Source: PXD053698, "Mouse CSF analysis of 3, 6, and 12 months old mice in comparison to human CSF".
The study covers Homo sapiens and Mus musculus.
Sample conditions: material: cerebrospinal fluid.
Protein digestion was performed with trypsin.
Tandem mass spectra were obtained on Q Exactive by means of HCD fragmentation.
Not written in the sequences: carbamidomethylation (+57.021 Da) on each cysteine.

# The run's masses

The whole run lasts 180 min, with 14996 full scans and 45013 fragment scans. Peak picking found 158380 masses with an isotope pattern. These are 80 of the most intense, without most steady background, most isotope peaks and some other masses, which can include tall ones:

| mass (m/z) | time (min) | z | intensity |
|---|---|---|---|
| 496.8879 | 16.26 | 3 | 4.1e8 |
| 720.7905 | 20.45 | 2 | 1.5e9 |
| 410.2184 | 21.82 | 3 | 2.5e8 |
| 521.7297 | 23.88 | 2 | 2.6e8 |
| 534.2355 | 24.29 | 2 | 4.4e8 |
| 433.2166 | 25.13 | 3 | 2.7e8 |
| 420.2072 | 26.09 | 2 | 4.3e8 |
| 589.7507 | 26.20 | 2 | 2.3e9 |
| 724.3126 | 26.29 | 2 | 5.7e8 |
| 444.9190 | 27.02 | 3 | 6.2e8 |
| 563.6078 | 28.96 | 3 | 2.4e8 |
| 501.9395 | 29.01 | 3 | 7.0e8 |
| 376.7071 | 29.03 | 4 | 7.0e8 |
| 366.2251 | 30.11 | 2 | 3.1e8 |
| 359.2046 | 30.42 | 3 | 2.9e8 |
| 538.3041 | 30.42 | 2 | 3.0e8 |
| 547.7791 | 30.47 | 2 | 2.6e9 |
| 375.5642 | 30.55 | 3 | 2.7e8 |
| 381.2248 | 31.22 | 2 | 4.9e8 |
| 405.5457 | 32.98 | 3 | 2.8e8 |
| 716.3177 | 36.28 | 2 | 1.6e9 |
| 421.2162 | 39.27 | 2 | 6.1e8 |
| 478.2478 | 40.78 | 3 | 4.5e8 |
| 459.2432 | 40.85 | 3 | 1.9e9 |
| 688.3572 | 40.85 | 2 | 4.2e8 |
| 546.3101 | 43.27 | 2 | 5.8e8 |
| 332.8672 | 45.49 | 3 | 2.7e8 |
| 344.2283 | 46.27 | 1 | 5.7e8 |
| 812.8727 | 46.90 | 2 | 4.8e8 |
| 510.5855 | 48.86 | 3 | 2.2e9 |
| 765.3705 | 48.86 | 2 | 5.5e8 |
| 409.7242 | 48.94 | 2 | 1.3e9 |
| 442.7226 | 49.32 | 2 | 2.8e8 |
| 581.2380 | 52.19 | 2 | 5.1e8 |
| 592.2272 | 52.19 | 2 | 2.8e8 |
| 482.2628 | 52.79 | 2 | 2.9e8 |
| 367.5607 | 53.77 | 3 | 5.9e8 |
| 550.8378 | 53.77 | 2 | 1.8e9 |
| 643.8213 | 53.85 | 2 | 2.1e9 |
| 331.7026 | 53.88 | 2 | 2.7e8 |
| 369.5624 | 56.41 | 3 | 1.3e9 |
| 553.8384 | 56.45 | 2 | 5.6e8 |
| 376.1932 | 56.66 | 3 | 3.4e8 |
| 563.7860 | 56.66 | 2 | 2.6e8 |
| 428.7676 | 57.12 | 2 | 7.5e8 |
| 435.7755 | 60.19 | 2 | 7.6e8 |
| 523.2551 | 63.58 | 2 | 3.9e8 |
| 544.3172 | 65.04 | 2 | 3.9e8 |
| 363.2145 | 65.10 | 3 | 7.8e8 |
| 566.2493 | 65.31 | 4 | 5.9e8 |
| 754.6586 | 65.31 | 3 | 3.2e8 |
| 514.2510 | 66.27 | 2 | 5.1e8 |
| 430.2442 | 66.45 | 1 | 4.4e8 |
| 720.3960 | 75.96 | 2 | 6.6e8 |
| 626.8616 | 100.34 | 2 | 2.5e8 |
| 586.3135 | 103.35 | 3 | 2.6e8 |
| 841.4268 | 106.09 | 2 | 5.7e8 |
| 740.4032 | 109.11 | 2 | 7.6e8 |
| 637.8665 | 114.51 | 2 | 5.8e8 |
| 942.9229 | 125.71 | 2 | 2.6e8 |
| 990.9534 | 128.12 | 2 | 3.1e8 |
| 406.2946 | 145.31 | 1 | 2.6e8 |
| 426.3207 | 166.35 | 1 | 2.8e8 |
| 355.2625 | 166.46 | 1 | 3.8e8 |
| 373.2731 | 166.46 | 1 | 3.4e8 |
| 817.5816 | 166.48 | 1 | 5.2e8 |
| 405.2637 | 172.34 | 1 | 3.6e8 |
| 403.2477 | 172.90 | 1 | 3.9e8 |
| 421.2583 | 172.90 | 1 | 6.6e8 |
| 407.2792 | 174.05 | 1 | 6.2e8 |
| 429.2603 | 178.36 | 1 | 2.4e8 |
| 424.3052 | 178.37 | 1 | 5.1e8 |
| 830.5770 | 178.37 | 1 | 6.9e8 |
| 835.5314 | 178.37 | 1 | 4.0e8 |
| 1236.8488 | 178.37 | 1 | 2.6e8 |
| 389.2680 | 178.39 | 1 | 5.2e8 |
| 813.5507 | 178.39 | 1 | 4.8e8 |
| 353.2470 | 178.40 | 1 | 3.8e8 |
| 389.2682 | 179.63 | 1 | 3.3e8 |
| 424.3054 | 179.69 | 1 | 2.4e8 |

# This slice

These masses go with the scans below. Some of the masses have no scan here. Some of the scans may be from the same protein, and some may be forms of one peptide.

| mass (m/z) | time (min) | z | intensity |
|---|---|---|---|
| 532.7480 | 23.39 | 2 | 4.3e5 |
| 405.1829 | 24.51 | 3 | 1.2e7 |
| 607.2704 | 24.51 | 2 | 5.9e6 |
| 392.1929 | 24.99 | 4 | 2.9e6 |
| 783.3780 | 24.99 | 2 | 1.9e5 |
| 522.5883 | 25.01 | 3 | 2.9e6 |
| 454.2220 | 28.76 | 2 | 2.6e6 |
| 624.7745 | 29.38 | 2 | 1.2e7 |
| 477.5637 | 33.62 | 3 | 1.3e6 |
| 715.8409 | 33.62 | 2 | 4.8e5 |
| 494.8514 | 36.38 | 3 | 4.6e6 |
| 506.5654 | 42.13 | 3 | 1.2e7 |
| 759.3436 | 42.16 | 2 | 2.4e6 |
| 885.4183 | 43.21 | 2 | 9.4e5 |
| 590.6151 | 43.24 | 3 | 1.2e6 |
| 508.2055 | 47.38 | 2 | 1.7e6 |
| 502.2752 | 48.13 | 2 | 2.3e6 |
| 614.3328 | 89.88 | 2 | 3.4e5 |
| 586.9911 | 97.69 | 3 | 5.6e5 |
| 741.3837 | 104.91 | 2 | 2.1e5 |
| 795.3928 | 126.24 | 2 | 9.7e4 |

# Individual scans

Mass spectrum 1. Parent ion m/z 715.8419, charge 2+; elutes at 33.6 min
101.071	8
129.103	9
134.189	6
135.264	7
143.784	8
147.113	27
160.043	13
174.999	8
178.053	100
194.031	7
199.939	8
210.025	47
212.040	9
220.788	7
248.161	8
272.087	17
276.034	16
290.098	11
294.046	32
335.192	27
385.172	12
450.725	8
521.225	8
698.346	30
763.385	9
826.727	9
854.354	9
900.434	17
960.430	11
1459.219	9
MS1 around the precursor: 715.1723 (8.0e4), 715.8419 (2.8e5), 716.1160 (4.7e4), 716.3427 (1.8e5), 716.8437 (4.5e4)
Top hit: DSSIQHADLESTK
Match probability: 99%
Protein: Myocilin (Myoc, O70624)
Fragment assignments: {"immonium Q": 101.071, "y1-H2O": 129.103, "y1": 147.113, "y2": 248.161, "b3-H2O": 272.087, "b3": 290.098, "y3": 335.192, "b4-H2O": 385.172, "y8²⁺": 450.725, "y7": 763.385, "b8": 854.354, "y8": 900.434}

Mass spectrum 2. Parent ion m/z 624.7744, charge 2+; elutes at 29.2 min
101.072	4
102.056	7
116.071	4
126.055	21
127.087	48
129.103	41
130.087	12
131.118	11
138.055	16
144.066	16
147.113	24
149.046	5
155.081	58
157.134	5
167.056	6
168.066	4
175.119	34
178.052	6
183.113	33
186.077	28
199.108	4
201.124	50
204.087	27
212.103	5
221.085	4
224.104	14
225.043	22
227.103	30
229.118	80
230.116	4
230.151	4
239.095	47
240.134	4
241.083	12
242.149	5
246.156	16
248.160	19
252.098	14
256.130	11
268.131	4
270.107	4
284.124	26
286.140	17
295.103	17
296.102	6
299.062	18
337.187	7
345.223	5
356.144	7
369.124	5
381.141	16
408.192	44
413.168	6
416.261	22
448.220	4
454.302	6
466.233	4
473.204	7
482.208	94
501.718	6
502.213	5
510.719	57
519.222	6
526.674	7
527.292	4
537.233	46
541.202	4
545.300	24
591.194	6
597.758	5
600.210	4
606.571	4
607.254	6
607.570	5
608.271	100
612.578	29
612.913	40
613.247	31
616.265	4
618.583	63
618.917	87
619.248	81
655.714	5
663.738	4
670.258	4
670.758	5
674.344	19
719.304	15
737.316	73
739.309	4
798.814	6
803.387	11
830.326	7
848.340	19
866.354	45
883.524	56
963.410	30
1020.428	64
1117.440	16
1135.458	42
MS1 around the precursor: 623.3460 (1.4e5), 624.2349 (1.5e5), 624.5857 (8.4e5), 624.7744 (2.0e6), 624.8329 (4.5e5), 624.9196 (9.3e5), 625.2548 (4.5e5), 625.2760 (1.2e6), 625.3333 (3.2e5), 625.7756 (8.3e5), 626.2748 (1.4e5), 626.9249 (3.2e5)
Top hit: LDGPEEAECTK
Match probability: 99%
Protein: Beta-2-glycoprotein 1 (Apoh, Q01339)
Fragment assignments: {"immonium E": 102.056, "GP-CO internal": 127.087, "y1-H2O": 129.103, "y1-NH3": 130.087, "y1": 147.113, "GP internal": 155.081, "PE-CO internal": 199.108, "a2": 201.124, "PE internal": 227.103, "b2": 229.118, "y2-H2O": 230.151, "y2": 248.160, "b3-H2O": 268.131, "DGP internal": 270.107, "GPE internal": 284.124, "b3": 286.140, "PEE internal": 356.144, "y3": 408.192, "GPEE internal": 413.168, "y8-H2O²⁺": 473.204, "y8²⁺": 482.208, "y9-H2O²⁺": 501.718, "y9²⁺": 510.719, "y4-H2O": 519.222, "y4": 537.233, "y5": 608.271, "p-NH3²⁺": 616.265, "y6-H2O": 719.304, "y6": 737.316, "y7-H2O": 848.340, "y7": 866.354, "y8": 963.410, "y9": 1020.428, "y10-H2O": 1117.440, "y10": 1135.458}

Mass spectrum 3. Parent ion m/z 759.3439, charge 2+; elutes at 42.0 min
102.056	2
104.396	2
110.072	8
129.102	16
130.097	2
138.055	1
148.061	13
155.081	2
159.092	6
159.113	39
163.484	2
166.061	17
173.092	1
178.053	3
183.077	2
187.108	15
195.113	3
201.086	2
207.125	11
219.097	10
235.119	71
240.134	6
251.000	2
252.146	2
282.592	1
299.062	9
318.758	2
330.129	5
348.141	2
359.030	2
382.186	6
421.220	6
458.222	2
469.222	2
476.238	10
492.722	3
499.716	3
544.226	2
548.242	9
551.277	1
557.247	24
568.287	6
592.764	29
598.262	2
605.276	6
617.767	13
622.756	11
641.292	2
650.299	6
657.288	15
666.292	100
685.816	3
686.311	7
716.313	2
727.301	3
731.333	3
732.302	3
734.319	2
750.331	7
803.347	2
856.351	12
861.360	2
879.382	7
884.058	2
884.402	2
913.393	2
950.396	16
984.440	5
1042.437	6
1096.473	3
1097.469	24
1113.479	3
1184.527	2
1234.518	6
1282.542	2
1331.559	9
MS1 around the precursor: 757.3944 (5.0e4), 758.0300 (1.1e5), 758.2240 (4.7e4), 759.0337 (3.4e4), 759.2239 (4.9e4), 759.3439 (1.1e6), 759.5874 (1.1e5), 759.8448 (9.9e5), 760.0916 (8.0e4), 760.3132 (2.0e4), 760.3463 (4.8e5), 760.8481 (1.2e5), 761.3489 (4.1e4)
Top hit: SVPHFSEEEKEAE
Match probability: 99%
Protein: Neuroendocrine protein 7B2 (Scg5, P12961)
Fragment assignments: {"immonium E": 102.056, "immonium H": 110.072, "y1": 148.061, "a2": 159.113, "b2": 187.108, "y2-H2O": 201.086, "PH-CO internal": 207.125, "y2": 219.097, "PH internal": 235.119, "y3-H2O": 330.129, "y3": 348.141, "PHF internal": 382.186, "b4": 421.220, "y4-H2O": 458.222, "PHFS internal": 469.222, "y4": 476.238, "b5": 568.287, "PHFSE internal": 598.262, "y5": 605.276, "y10²⁺": 617.767, "b11-H2O²⁺": 641.292, "b11²⁺": 650.299, "y11-H2O²⁺": 657.288, "y11²⁺": 666.292, "b12²⁺": 685.816, "y6-H2O": 716.313, "PHFSEE internal": 727.301, "y6": 734.319, "p-H2O²⁺": 750.331, "b8": 913.393, "y8": 950.396, "b9": 1042.437, "y9": 1097.469, "y10": 1234.518, "b11-NH3": 1282.542, "y11": 1331.559}

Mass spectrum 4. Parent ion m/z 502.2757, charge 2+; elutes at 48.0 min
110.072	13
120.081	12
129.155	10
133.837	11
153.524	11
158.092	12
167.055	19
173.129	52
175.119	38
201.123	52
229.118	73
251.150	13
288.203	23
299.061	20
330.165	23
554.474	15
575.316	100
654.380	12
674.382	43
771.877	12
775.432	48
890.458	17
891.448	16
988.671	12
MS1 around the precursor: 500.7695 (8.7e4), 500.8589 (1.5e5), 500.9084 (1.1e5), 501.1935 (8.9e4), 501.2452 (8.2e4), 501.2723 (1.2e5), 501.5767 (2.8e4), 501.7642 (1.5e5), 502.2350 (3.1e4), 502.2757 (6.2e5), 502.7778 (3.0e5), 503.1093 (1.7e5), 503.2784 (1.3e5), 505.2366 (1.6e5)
Top hit: IDTVGTEIR
Match probability: 99%
Protein: Myocilin (Myoc, O70624)
Fragment assignments: {"y1-NH3": 158.092, "y1": 175.119, "a2": 201.123, "b2": 229.118, "y2": 288.203, "b3": 330.165, "y5": 575.316, "y6": 674.382, "y7": 775.432, "y8": 890.458}

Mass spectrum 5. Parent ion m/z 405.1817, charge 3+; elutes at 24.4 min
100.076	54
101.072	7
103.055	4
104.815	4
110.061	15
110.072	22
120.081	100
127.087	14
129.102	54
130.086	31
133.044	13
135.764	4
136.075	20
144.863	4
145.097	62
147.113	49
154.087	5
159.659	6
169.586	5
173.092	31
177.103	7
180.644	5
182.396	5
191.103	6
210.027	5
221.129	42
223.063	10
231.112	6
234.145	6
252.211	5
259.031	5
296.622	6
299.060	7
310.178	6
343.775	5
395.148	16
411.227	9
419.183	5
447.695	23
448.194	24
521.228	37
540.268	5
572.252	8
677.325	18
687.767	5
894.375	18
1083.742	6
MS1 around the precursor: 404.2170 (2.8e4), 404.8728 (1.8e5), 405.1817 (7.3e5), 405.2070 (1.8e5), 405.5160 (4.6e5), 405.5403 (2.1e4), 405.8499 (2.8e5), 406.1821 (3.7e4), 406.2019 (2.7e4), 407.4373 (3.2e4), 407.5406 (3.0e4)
Top hit: ATFGCHETYK
Match probability: 99%
Protein: Beta-2-glycoprotein 1 (Apoh, Q01339)
Fragment assignments: {"immonium H": 110.072, "immonium F": 120.081, "y1-H2O": 129.102, "y1-NH3": 130.086, "immonium C(cam)": 133.044, "immonium Y": 136.075, "a2": 145.097, "y1": 147.113, "b2": 173.092, "y2": 310.178, "y3": 411.227, "y6²⁺": 419.183, "y7²⁺": 447.695, "y7²⁺ iso1": 448.194, "y8²⁺": 521.228, "y4": 540.268, "y5": 677.325, "y7": 894.375}

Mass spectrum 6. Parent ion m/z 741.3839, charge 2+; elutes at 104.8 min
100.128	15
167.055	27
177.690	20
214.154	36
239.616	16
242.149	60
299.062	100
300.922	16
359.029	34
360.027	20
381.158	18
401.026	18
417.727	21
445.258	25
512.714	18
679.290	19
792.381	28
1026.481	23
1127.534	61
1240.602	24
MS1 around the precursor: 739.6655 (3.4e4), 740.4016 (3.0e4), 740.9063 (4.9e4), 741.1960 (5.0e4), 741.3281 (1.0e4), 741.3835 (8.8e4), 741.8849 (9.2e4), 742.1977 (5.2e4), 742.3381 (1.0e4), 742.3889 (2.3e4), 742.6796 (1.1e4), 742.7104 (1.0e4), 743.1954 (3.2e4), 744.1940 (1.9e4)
Top hit: QLITSFLDSSQSR
Match probability: 90%
Protein: Reelin (Reln, Q60841)
Fragment assignments: {"a2": 214.154, "b2": 242.149, "y6": 679.290, "y7": 792.381, "y9": 1026.481, "y10": 1127.534, "y11": 1240.602}

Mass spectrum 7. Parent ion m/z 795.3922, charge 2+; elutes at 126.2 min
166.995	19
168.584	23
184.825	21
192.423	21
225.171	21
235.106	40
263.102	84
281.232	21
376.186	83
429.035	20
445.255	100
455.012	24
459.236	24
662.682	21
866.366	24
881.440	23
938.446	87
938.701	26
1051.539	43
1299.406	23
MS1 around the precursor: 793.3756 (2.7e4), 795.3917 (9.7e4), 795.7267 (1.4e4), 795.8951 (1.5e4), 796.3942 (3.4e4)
Top hit: DFLYLGANVQYMR
Match probability: 90%
Protein: Lipopolysaccharide-binding protein (Lbp, Q61805)
Fragment assignments: {"a2": 235.106, "b2": 263.102, "b3": 376.186, "y7": 881.440, "y8": 938.446, "y9": 1051.539}

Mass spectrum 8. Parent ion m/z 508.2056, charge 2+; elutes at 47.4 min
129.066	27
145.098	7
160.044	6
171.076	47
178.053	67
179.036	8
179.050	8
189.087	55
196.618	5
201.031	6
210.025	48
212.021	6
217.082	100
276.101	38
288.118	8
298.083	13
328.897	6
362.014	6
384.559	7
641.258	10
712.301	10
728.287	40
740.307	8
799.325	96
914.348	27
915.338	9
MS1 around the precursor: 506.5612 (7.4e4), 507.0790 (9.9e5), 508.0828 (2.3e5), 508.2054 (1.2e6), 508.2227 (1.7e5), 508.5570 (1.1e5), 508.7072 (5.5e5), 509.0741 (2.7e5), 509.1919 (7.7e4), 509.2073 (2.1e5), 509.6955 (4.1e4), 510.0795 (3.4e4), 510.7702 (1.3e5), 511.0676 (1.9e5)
Top hit: TDASELTPC + a sodium ion in place of a proton (+21.982 Da) (site open)
Match probability: 90%
Protein: Beta-2-glycoprotein 1 (Apoh, Q01339)
Fragment assignments: {"y1": 179.050, "a2": 189.087, "b2": 217.082, "y2": 276.101, "b3": 288.118, "y5": 641.258, "y6": 728.287, "b7": 740.307, "y7": 799.325, "y8": 914.348}

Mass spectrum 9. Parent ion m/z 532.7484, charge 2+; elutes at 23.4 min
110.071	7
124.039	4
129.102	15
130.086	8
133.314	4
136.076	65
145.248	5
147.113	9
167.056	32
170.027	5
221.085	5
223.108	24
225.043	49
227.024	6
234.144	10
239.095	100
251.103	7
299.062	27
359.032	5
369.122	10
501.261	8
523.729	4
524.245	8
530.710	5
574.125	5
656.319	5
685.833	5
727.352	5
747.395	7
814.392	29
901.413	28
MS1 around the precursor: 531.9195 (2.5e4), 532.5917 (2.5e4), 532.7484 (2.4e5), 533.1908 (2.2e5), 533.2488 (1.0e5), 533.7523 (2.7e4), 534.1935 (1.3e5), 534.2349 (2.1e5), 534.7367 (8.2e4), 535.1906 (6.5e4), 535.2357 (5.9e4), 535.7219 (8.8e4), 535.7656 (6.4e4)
Top hit: YSSASEAISK with a sodium ion in place of a proton (+21.982 Da) (unlocalised)
Match probability: 90%
Protein: Carbonic anhydrase 1 (Ca1, P13634)
Fragment assignments: {"y1-H2O": 129.102, "y1-NH3": 130.086, "immonium Y": 136.076, "y1": 147.113, "a2": 223.108, "y2": 234.144, "b2": 251.103, "y6": 656.319, "y7": 727.352, "y8": 814.392, "y9": 901.413}

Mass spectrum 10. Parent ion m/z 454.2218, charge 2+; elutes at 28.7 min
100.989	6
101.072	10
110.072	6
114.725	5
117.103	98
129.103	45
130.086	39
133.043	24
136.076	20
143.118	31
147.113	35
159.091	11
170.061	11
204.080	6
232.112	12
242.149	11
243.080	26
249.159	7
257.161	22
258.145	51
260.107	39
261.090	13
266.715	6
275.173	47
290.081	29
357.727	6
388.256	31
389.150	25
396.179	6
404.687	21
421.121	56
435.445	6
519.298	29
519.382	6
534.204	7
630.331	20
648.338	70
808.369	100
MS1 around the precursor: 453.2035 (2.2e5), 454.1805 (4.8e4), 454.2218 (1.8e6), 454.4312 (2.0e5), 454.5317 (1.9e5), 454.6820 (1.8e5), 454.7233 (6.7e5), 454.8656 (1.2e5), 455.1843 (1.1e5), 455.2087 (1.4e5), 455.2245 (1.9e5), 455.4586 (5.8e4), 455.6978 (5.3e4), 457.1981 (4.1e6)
Top hit: VCEMIQK
Match probability: 99%
Protein: Lipopolysaccharide-binding protein (Lbp, Q61805)
Fragment assignments: {"immonium Q": 101.072, "y1-H2O": 129.103, "y1-NH3": 130.086, "immonium C(cam)": 133.043, "y1": 147.113, "a2": 232.112, "IQ internal": 242.149, "EM-H2O internal": 243.080, "y2-H2O": 257.161, "y2-NH3": 258.145, "b2": 260.107, "EM internal": 261.090, "y2": 275.173, "CE internal": 290.081, "y3": 388.256, "b3": 389.150, "y6-NH3²⁺": 396.179, "y6²⁺": 404.687, "CEM internal": 421.121, "y4": 519.298, "CEMI internal": 534.204, "y5-H2O": 630.331, "y5": 648.338, "y6": 808.369}

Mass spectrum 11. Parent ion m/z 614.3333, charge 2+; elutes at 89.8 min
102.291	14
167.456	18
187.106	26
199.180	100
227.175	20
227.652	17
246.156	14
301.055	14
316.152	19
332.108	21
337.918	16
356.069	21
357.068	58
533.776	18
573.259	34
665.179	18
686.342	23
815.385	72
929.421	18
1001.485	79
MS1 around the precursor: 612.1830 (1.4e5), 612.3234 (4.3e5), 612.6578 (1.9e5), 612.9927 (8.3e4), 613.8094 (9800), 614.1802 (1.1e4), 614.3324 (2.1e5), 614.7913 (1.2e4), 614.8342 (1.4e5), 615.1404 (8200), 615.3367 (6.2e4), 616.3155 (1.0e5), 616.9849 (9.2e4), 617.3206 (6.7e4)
Top hit: IISVELPDDAR
Match probability: 99%
Protein: Reelin (Reln, Q60841)
Fragment assignments: {"SV internal": 187.106, "a2": 199.180, "b2": 227.175, "y2": 246.156, "y5": 573.259, "y6": 686.342, "y7": 815.385, "y9": 1001.485}

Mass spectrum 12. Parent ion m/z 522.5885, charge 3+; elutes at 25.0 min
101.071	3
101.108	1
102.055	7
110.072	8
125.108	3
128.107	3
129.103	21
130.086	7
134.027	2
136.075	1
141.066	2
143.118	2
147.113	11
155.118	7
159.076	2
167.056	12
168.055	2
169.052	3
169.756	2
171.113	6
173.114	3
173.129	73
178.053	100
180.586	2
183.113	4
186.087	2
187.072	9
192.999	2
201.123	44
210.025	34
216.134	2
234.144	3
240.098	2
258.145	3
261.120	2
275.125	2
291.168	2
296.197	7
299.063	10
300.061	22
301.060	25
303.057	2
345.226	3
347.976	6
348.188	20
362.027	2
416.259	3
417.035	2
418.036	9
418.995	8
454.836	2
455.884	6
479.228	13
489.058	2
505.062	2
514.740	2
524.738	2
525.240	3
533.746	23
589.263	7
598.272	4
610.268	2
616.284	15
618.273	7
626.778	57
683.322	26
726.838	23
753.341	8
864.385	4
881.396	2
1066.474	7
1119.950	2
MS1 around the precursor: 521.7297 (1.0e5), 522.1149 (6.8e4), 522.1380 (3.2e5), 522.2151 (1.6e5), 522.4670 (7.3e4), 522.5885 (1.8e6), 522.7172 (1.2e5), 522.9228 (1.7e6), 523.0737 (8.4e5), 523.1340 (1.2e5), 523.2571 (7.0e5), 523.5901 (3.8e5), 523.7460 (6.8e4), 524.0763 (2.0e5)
Top hit: LSIGEGQQHHMGGSK
Match probability: 99%
Protein: Fibrinogen gamma chain (Fgg, Q8VCM7)
Fragment assignments: {"immonium Q": 101.071, "immonium K": 101.108, "immonium E": 102.055, "immonium H": 110.072, "y1-H2O": 129.103, "y1-NH3": 130.086, "IG-CO internal": 143.118, "y1": 147.113, "GE-CO internal": 159.076, "IG internal": 171.113, "a2": 173.129, "b2-H2O": 183.113, "GQ internal": 186.087, "GE internal": 187.072, "b2": 201.123, "y2-H2O": 216.134, "y2": 234.144, "SIG internal": 258.145, "HH internal": 275.125, "y3": 291.168, "b3-H2O": 296.197, "y4": 348.188, "y13³⁺": 455.884, "y5": 479.228, "y10-H2O²⁺": 524.738, "y10-NH3²⁺": 525.240, "y10²⁺": 533.746, "y11-H2O²⁺": 589.263, "y11²⁺": 598.272, "y6": 616.284, "y12-NH3²⁺": 618.273, "y12²⁺": 626.778, "y13²⁺": 683.322, "y14²⁺": 726.838, "y7": 753.341, "y8-NH3": 864.385, "y8": 881.396, "y10": 1066.474}

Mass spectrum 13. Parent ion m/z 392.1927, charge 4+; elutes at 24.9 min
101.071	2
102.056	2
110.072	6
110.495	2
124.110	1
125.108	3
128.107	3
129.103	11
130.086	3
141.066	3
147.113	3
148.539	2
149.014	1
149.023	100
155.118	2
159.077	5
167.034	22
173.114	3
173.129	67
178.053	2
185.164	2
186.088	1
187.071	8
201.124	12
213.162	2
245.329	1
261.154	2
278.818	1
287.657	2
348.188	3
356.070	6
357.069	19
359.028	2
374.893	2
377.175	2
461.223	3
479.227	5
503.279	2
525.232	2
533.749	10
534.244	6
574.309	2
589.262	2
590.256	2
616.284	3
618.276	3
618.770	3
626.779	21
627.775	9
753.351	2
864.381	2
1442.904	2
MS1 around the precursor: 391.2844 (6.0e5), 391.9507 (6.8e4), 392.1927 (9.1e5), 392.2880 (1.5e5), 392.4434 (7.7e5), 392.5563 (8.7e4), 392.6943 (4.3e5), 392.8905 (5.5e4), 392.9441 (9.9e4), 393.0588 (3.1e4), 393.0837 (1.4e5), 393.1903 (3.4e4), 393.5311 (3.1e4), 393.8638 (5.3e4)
Same neutral mass as scan 12, at another charge and at about the same time. The peaks in common include scan 12's b2, y1, y4, y5, y6, y7, y10²⁺ and y12²⁺.
Top hit: LSIGEGQQHHMGGSK
Match probability: 99%
Protein: Fibrinogen gamma chain (Fgg, Q8VCM7)
Fragment assignments: {"immonium Q": 101.071, "immonium E": 102.056, "immonium H": 110.072, "y1-H2O": 129.103, "y1-NH3": 130.086, "y1": 147.113, "a2": 173.129, "b2": 201.124, "y4": 348.188, "y7²⁺": 377.175, "y5-H2O": 461.223, "y5": 479.227, "y10-NH3²⁺": 525.232, "y10²⁺": 533.749, "y11-H2O²⁺": 589.262, "y6": 616.284, "y12-NH3²⁺": 618.276, "y12²⁺": 626.779, "y7": 753.351, "y8-NH3": 864.381}

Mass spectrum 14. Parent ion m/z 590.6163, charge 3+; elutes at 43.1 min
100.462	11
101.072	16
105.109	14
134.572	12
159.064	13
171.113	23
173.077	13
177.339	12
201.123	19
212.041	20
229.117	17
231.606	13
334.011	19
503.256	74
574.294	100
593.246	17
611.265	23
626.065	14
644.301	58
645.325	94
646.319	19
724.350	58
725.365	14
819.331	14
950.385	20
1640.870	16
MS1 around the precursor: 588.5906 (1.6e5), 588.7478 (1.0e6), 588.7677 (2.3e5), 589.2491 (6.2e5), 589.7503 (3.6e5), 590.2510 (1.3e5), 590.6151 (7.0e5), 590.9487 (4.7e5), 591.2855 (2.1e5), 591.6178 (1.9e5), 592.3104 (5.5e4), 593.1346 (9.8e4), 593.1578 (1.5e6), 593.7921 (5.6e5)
Top hit: TPPGEELADSQAAGGNQK
Match probability: 90%
Protein: C-type natriuretic peptide (Nppc, Q61839)
Fragment assignments: {"immonium Q": 101.072, "a2": 171.113, "y5": 503.256, "y6": 574.294, "b6": 611.265, "y7": 645.325, "b7": 724.350}

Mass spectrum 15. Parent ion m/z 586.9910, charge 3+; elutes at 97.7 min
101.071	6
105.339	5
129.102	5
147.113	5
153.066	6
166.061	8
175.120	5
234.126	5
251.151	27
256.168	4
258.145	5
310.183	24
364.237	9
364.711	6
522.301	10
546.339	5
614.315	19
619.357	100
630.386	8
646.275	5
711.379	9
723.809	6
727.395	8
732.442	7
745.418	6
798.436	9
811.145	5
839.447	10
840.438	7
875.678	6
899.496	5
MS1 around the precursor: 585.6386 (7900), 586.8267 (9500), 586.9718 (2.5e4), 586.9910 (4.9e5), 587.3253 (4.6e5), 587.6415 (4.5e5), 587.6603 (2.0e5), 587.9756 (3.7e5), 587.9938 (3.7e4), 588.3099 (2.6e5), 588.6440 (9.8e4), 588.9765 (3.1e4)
Top hit: IHLISM[+15.9949]QSTIPYALR
Match probability: 99%
Protein: Fibrinogen gamma chain (Fgg, Q8VCM7)
Fragment assignments: {"immonium Q": 101.071, "y1": 175.120, "b2": 251.151, "y5²⁺": 310.183, "b3": 364.237, "y4": 522.301, "b5-H2O": 546.339, "y5": 619.357, "b6": 711.379, "y6": 732.442, "b7": 839.447}

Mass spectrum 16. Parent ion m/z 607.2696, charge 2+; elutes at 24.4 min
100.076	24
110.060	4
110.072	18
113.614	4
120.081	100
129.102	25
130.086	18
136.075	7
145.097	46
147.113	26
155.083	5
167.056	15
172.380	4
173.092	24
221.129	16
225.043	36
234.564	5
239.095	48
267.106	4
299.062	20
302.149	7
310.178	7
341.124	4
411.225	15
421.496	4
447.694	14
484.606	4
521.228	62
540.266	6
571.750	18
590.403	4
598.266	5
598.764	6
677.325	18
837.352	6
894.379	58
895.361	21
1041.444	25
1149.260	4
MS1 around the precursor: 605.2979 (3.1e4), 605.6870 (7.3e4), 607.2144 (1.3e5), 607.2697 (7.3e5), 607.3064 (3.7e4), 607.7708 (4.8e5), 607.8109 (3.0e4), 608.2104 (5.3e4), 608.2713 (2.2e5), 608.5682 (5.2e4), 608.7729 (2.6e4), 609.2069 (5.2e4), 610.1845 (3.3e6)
The same neutral mass as scan 5, at another charge and at about the same time. Shared peaks include that scan's y1, y2, y3, y4, y5, y7, y7²⁺ and y8²⁺.
Top hit: ATFGCHETYK
Match probability: 99%
Protein: Beta-2-glycoprotein 1 (Apoh, Q01339)
Fragment assignments: {"immonium H": 110.072, "immonium F": 120.081, "y1-H2O": 129.102, "y1-NH3": 130.086, "immonium Y": 136.075, "a2": 145.097, "y1": 147.113, "b2-H2O": 155.083, "b2": 173.092, "b3-H2O": 302.149, "y2": 310.178, "y3": 411.225, "y7²⁺": 447.694, "y8²⁺": 521.228, "y4": 540.266, "y9²⁺": 571.750, "p-H2O²⁺": 598.266, "p-NH3²⁺": 598.764, "y5": 677.325, "y6": 837.352, "y7": 894.379, "y8": 1041.444}

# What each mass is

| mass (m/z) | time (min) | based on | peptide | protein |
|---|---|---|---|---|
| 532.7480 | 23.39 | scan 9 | YSSASEAISK plus a sodium ion in place of a proton (+21.982 Da), site not determined | Ca1 |
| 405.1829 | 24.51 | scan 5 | ATFGCHETYK | Apoh |
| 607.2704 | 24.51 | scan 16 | ATFGCHETYK | Apoh |
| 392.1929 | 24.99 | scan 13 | LSIGEGQQHHMGGSK | Fgg |
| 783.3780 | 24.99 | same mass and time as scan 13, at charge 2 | LSIGEGQQHHMGGSK | Fgg |
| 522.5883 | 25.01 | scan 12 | LSIGEGQQHHMGGSK | Fgg |
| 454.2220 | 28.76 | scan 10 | VCEMIQK | Lbp |
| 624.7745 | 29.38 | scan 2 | LDGPEEAECTK | Apoh |
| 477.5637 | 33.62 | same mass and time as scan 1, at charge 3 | DSSIQHADLESTK | Myoc |
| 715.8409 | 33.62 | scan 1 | DSSIQHADLESTK | Myoc |
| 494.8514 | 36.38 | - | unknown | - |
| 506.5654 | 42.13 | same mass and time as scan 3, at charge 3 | SVPHFSEEEKEAE | Scg5 |
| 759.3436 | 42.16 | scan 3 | SVPHFSEEEKEAE | Scg5 |
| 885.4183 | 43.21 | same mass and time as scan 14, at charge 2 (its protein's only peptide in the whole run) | TPPGEELADSQAAGGNQK | Nppc (rests on one peptide) |
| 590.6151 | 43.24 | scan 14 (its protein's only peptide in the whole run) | TPPGEELADSQAAGGNQK | Nppc (rests on one peptide) |
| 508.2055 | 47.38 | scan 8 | TDASELTPC and a sodium ion in place of a proton (+21.982 Da), position not fixed by the fragments | Apoh |
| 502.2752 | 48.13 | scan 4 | IDTVGTEIR | Myoc |
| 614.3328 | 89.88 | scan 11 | IISVELPDDAR | Reln |
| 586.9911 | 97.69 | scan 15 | IHLISM[+15.9949]QSTIPYALR | Fgg |
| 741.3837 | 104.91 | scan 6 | QLITSFLDSSQSR | Reln |
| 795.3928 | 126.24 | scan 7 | DFLYLGANVQYMR | Lbp |

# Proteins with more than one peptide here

- Scans 1 and 4: 2 peptides of Myocilin (Myoc, O70624). These scans cover residues 63-75 and 274-282 of its 490 residues.
- Scans 2, 5, 8 and 16: 3 peptides of Beta-2-glycoprotein 1 (Apoh, Q01339). These scans cover residues 230-250 and 337-345 of its 345 residues.
- Scans 6 and 11: 2 peptides of Reelin (Reln, Q60841). These scans cover residues 757-769 and 824-834 of its 3461 residues.
- Scans 7 and 10: 2 peptides of Lipopolysaccharide-binding protein (Lbp, Q61805). These scans cover residues 197-203 and 468-480 of its 481 residues.
- Scans 12, 13 and 15: 2 peptides of Fibrinogen gamma chain (Fgg, Q8VCM7). These scans cover residues 258-272 and 417-431 of its 436 residues.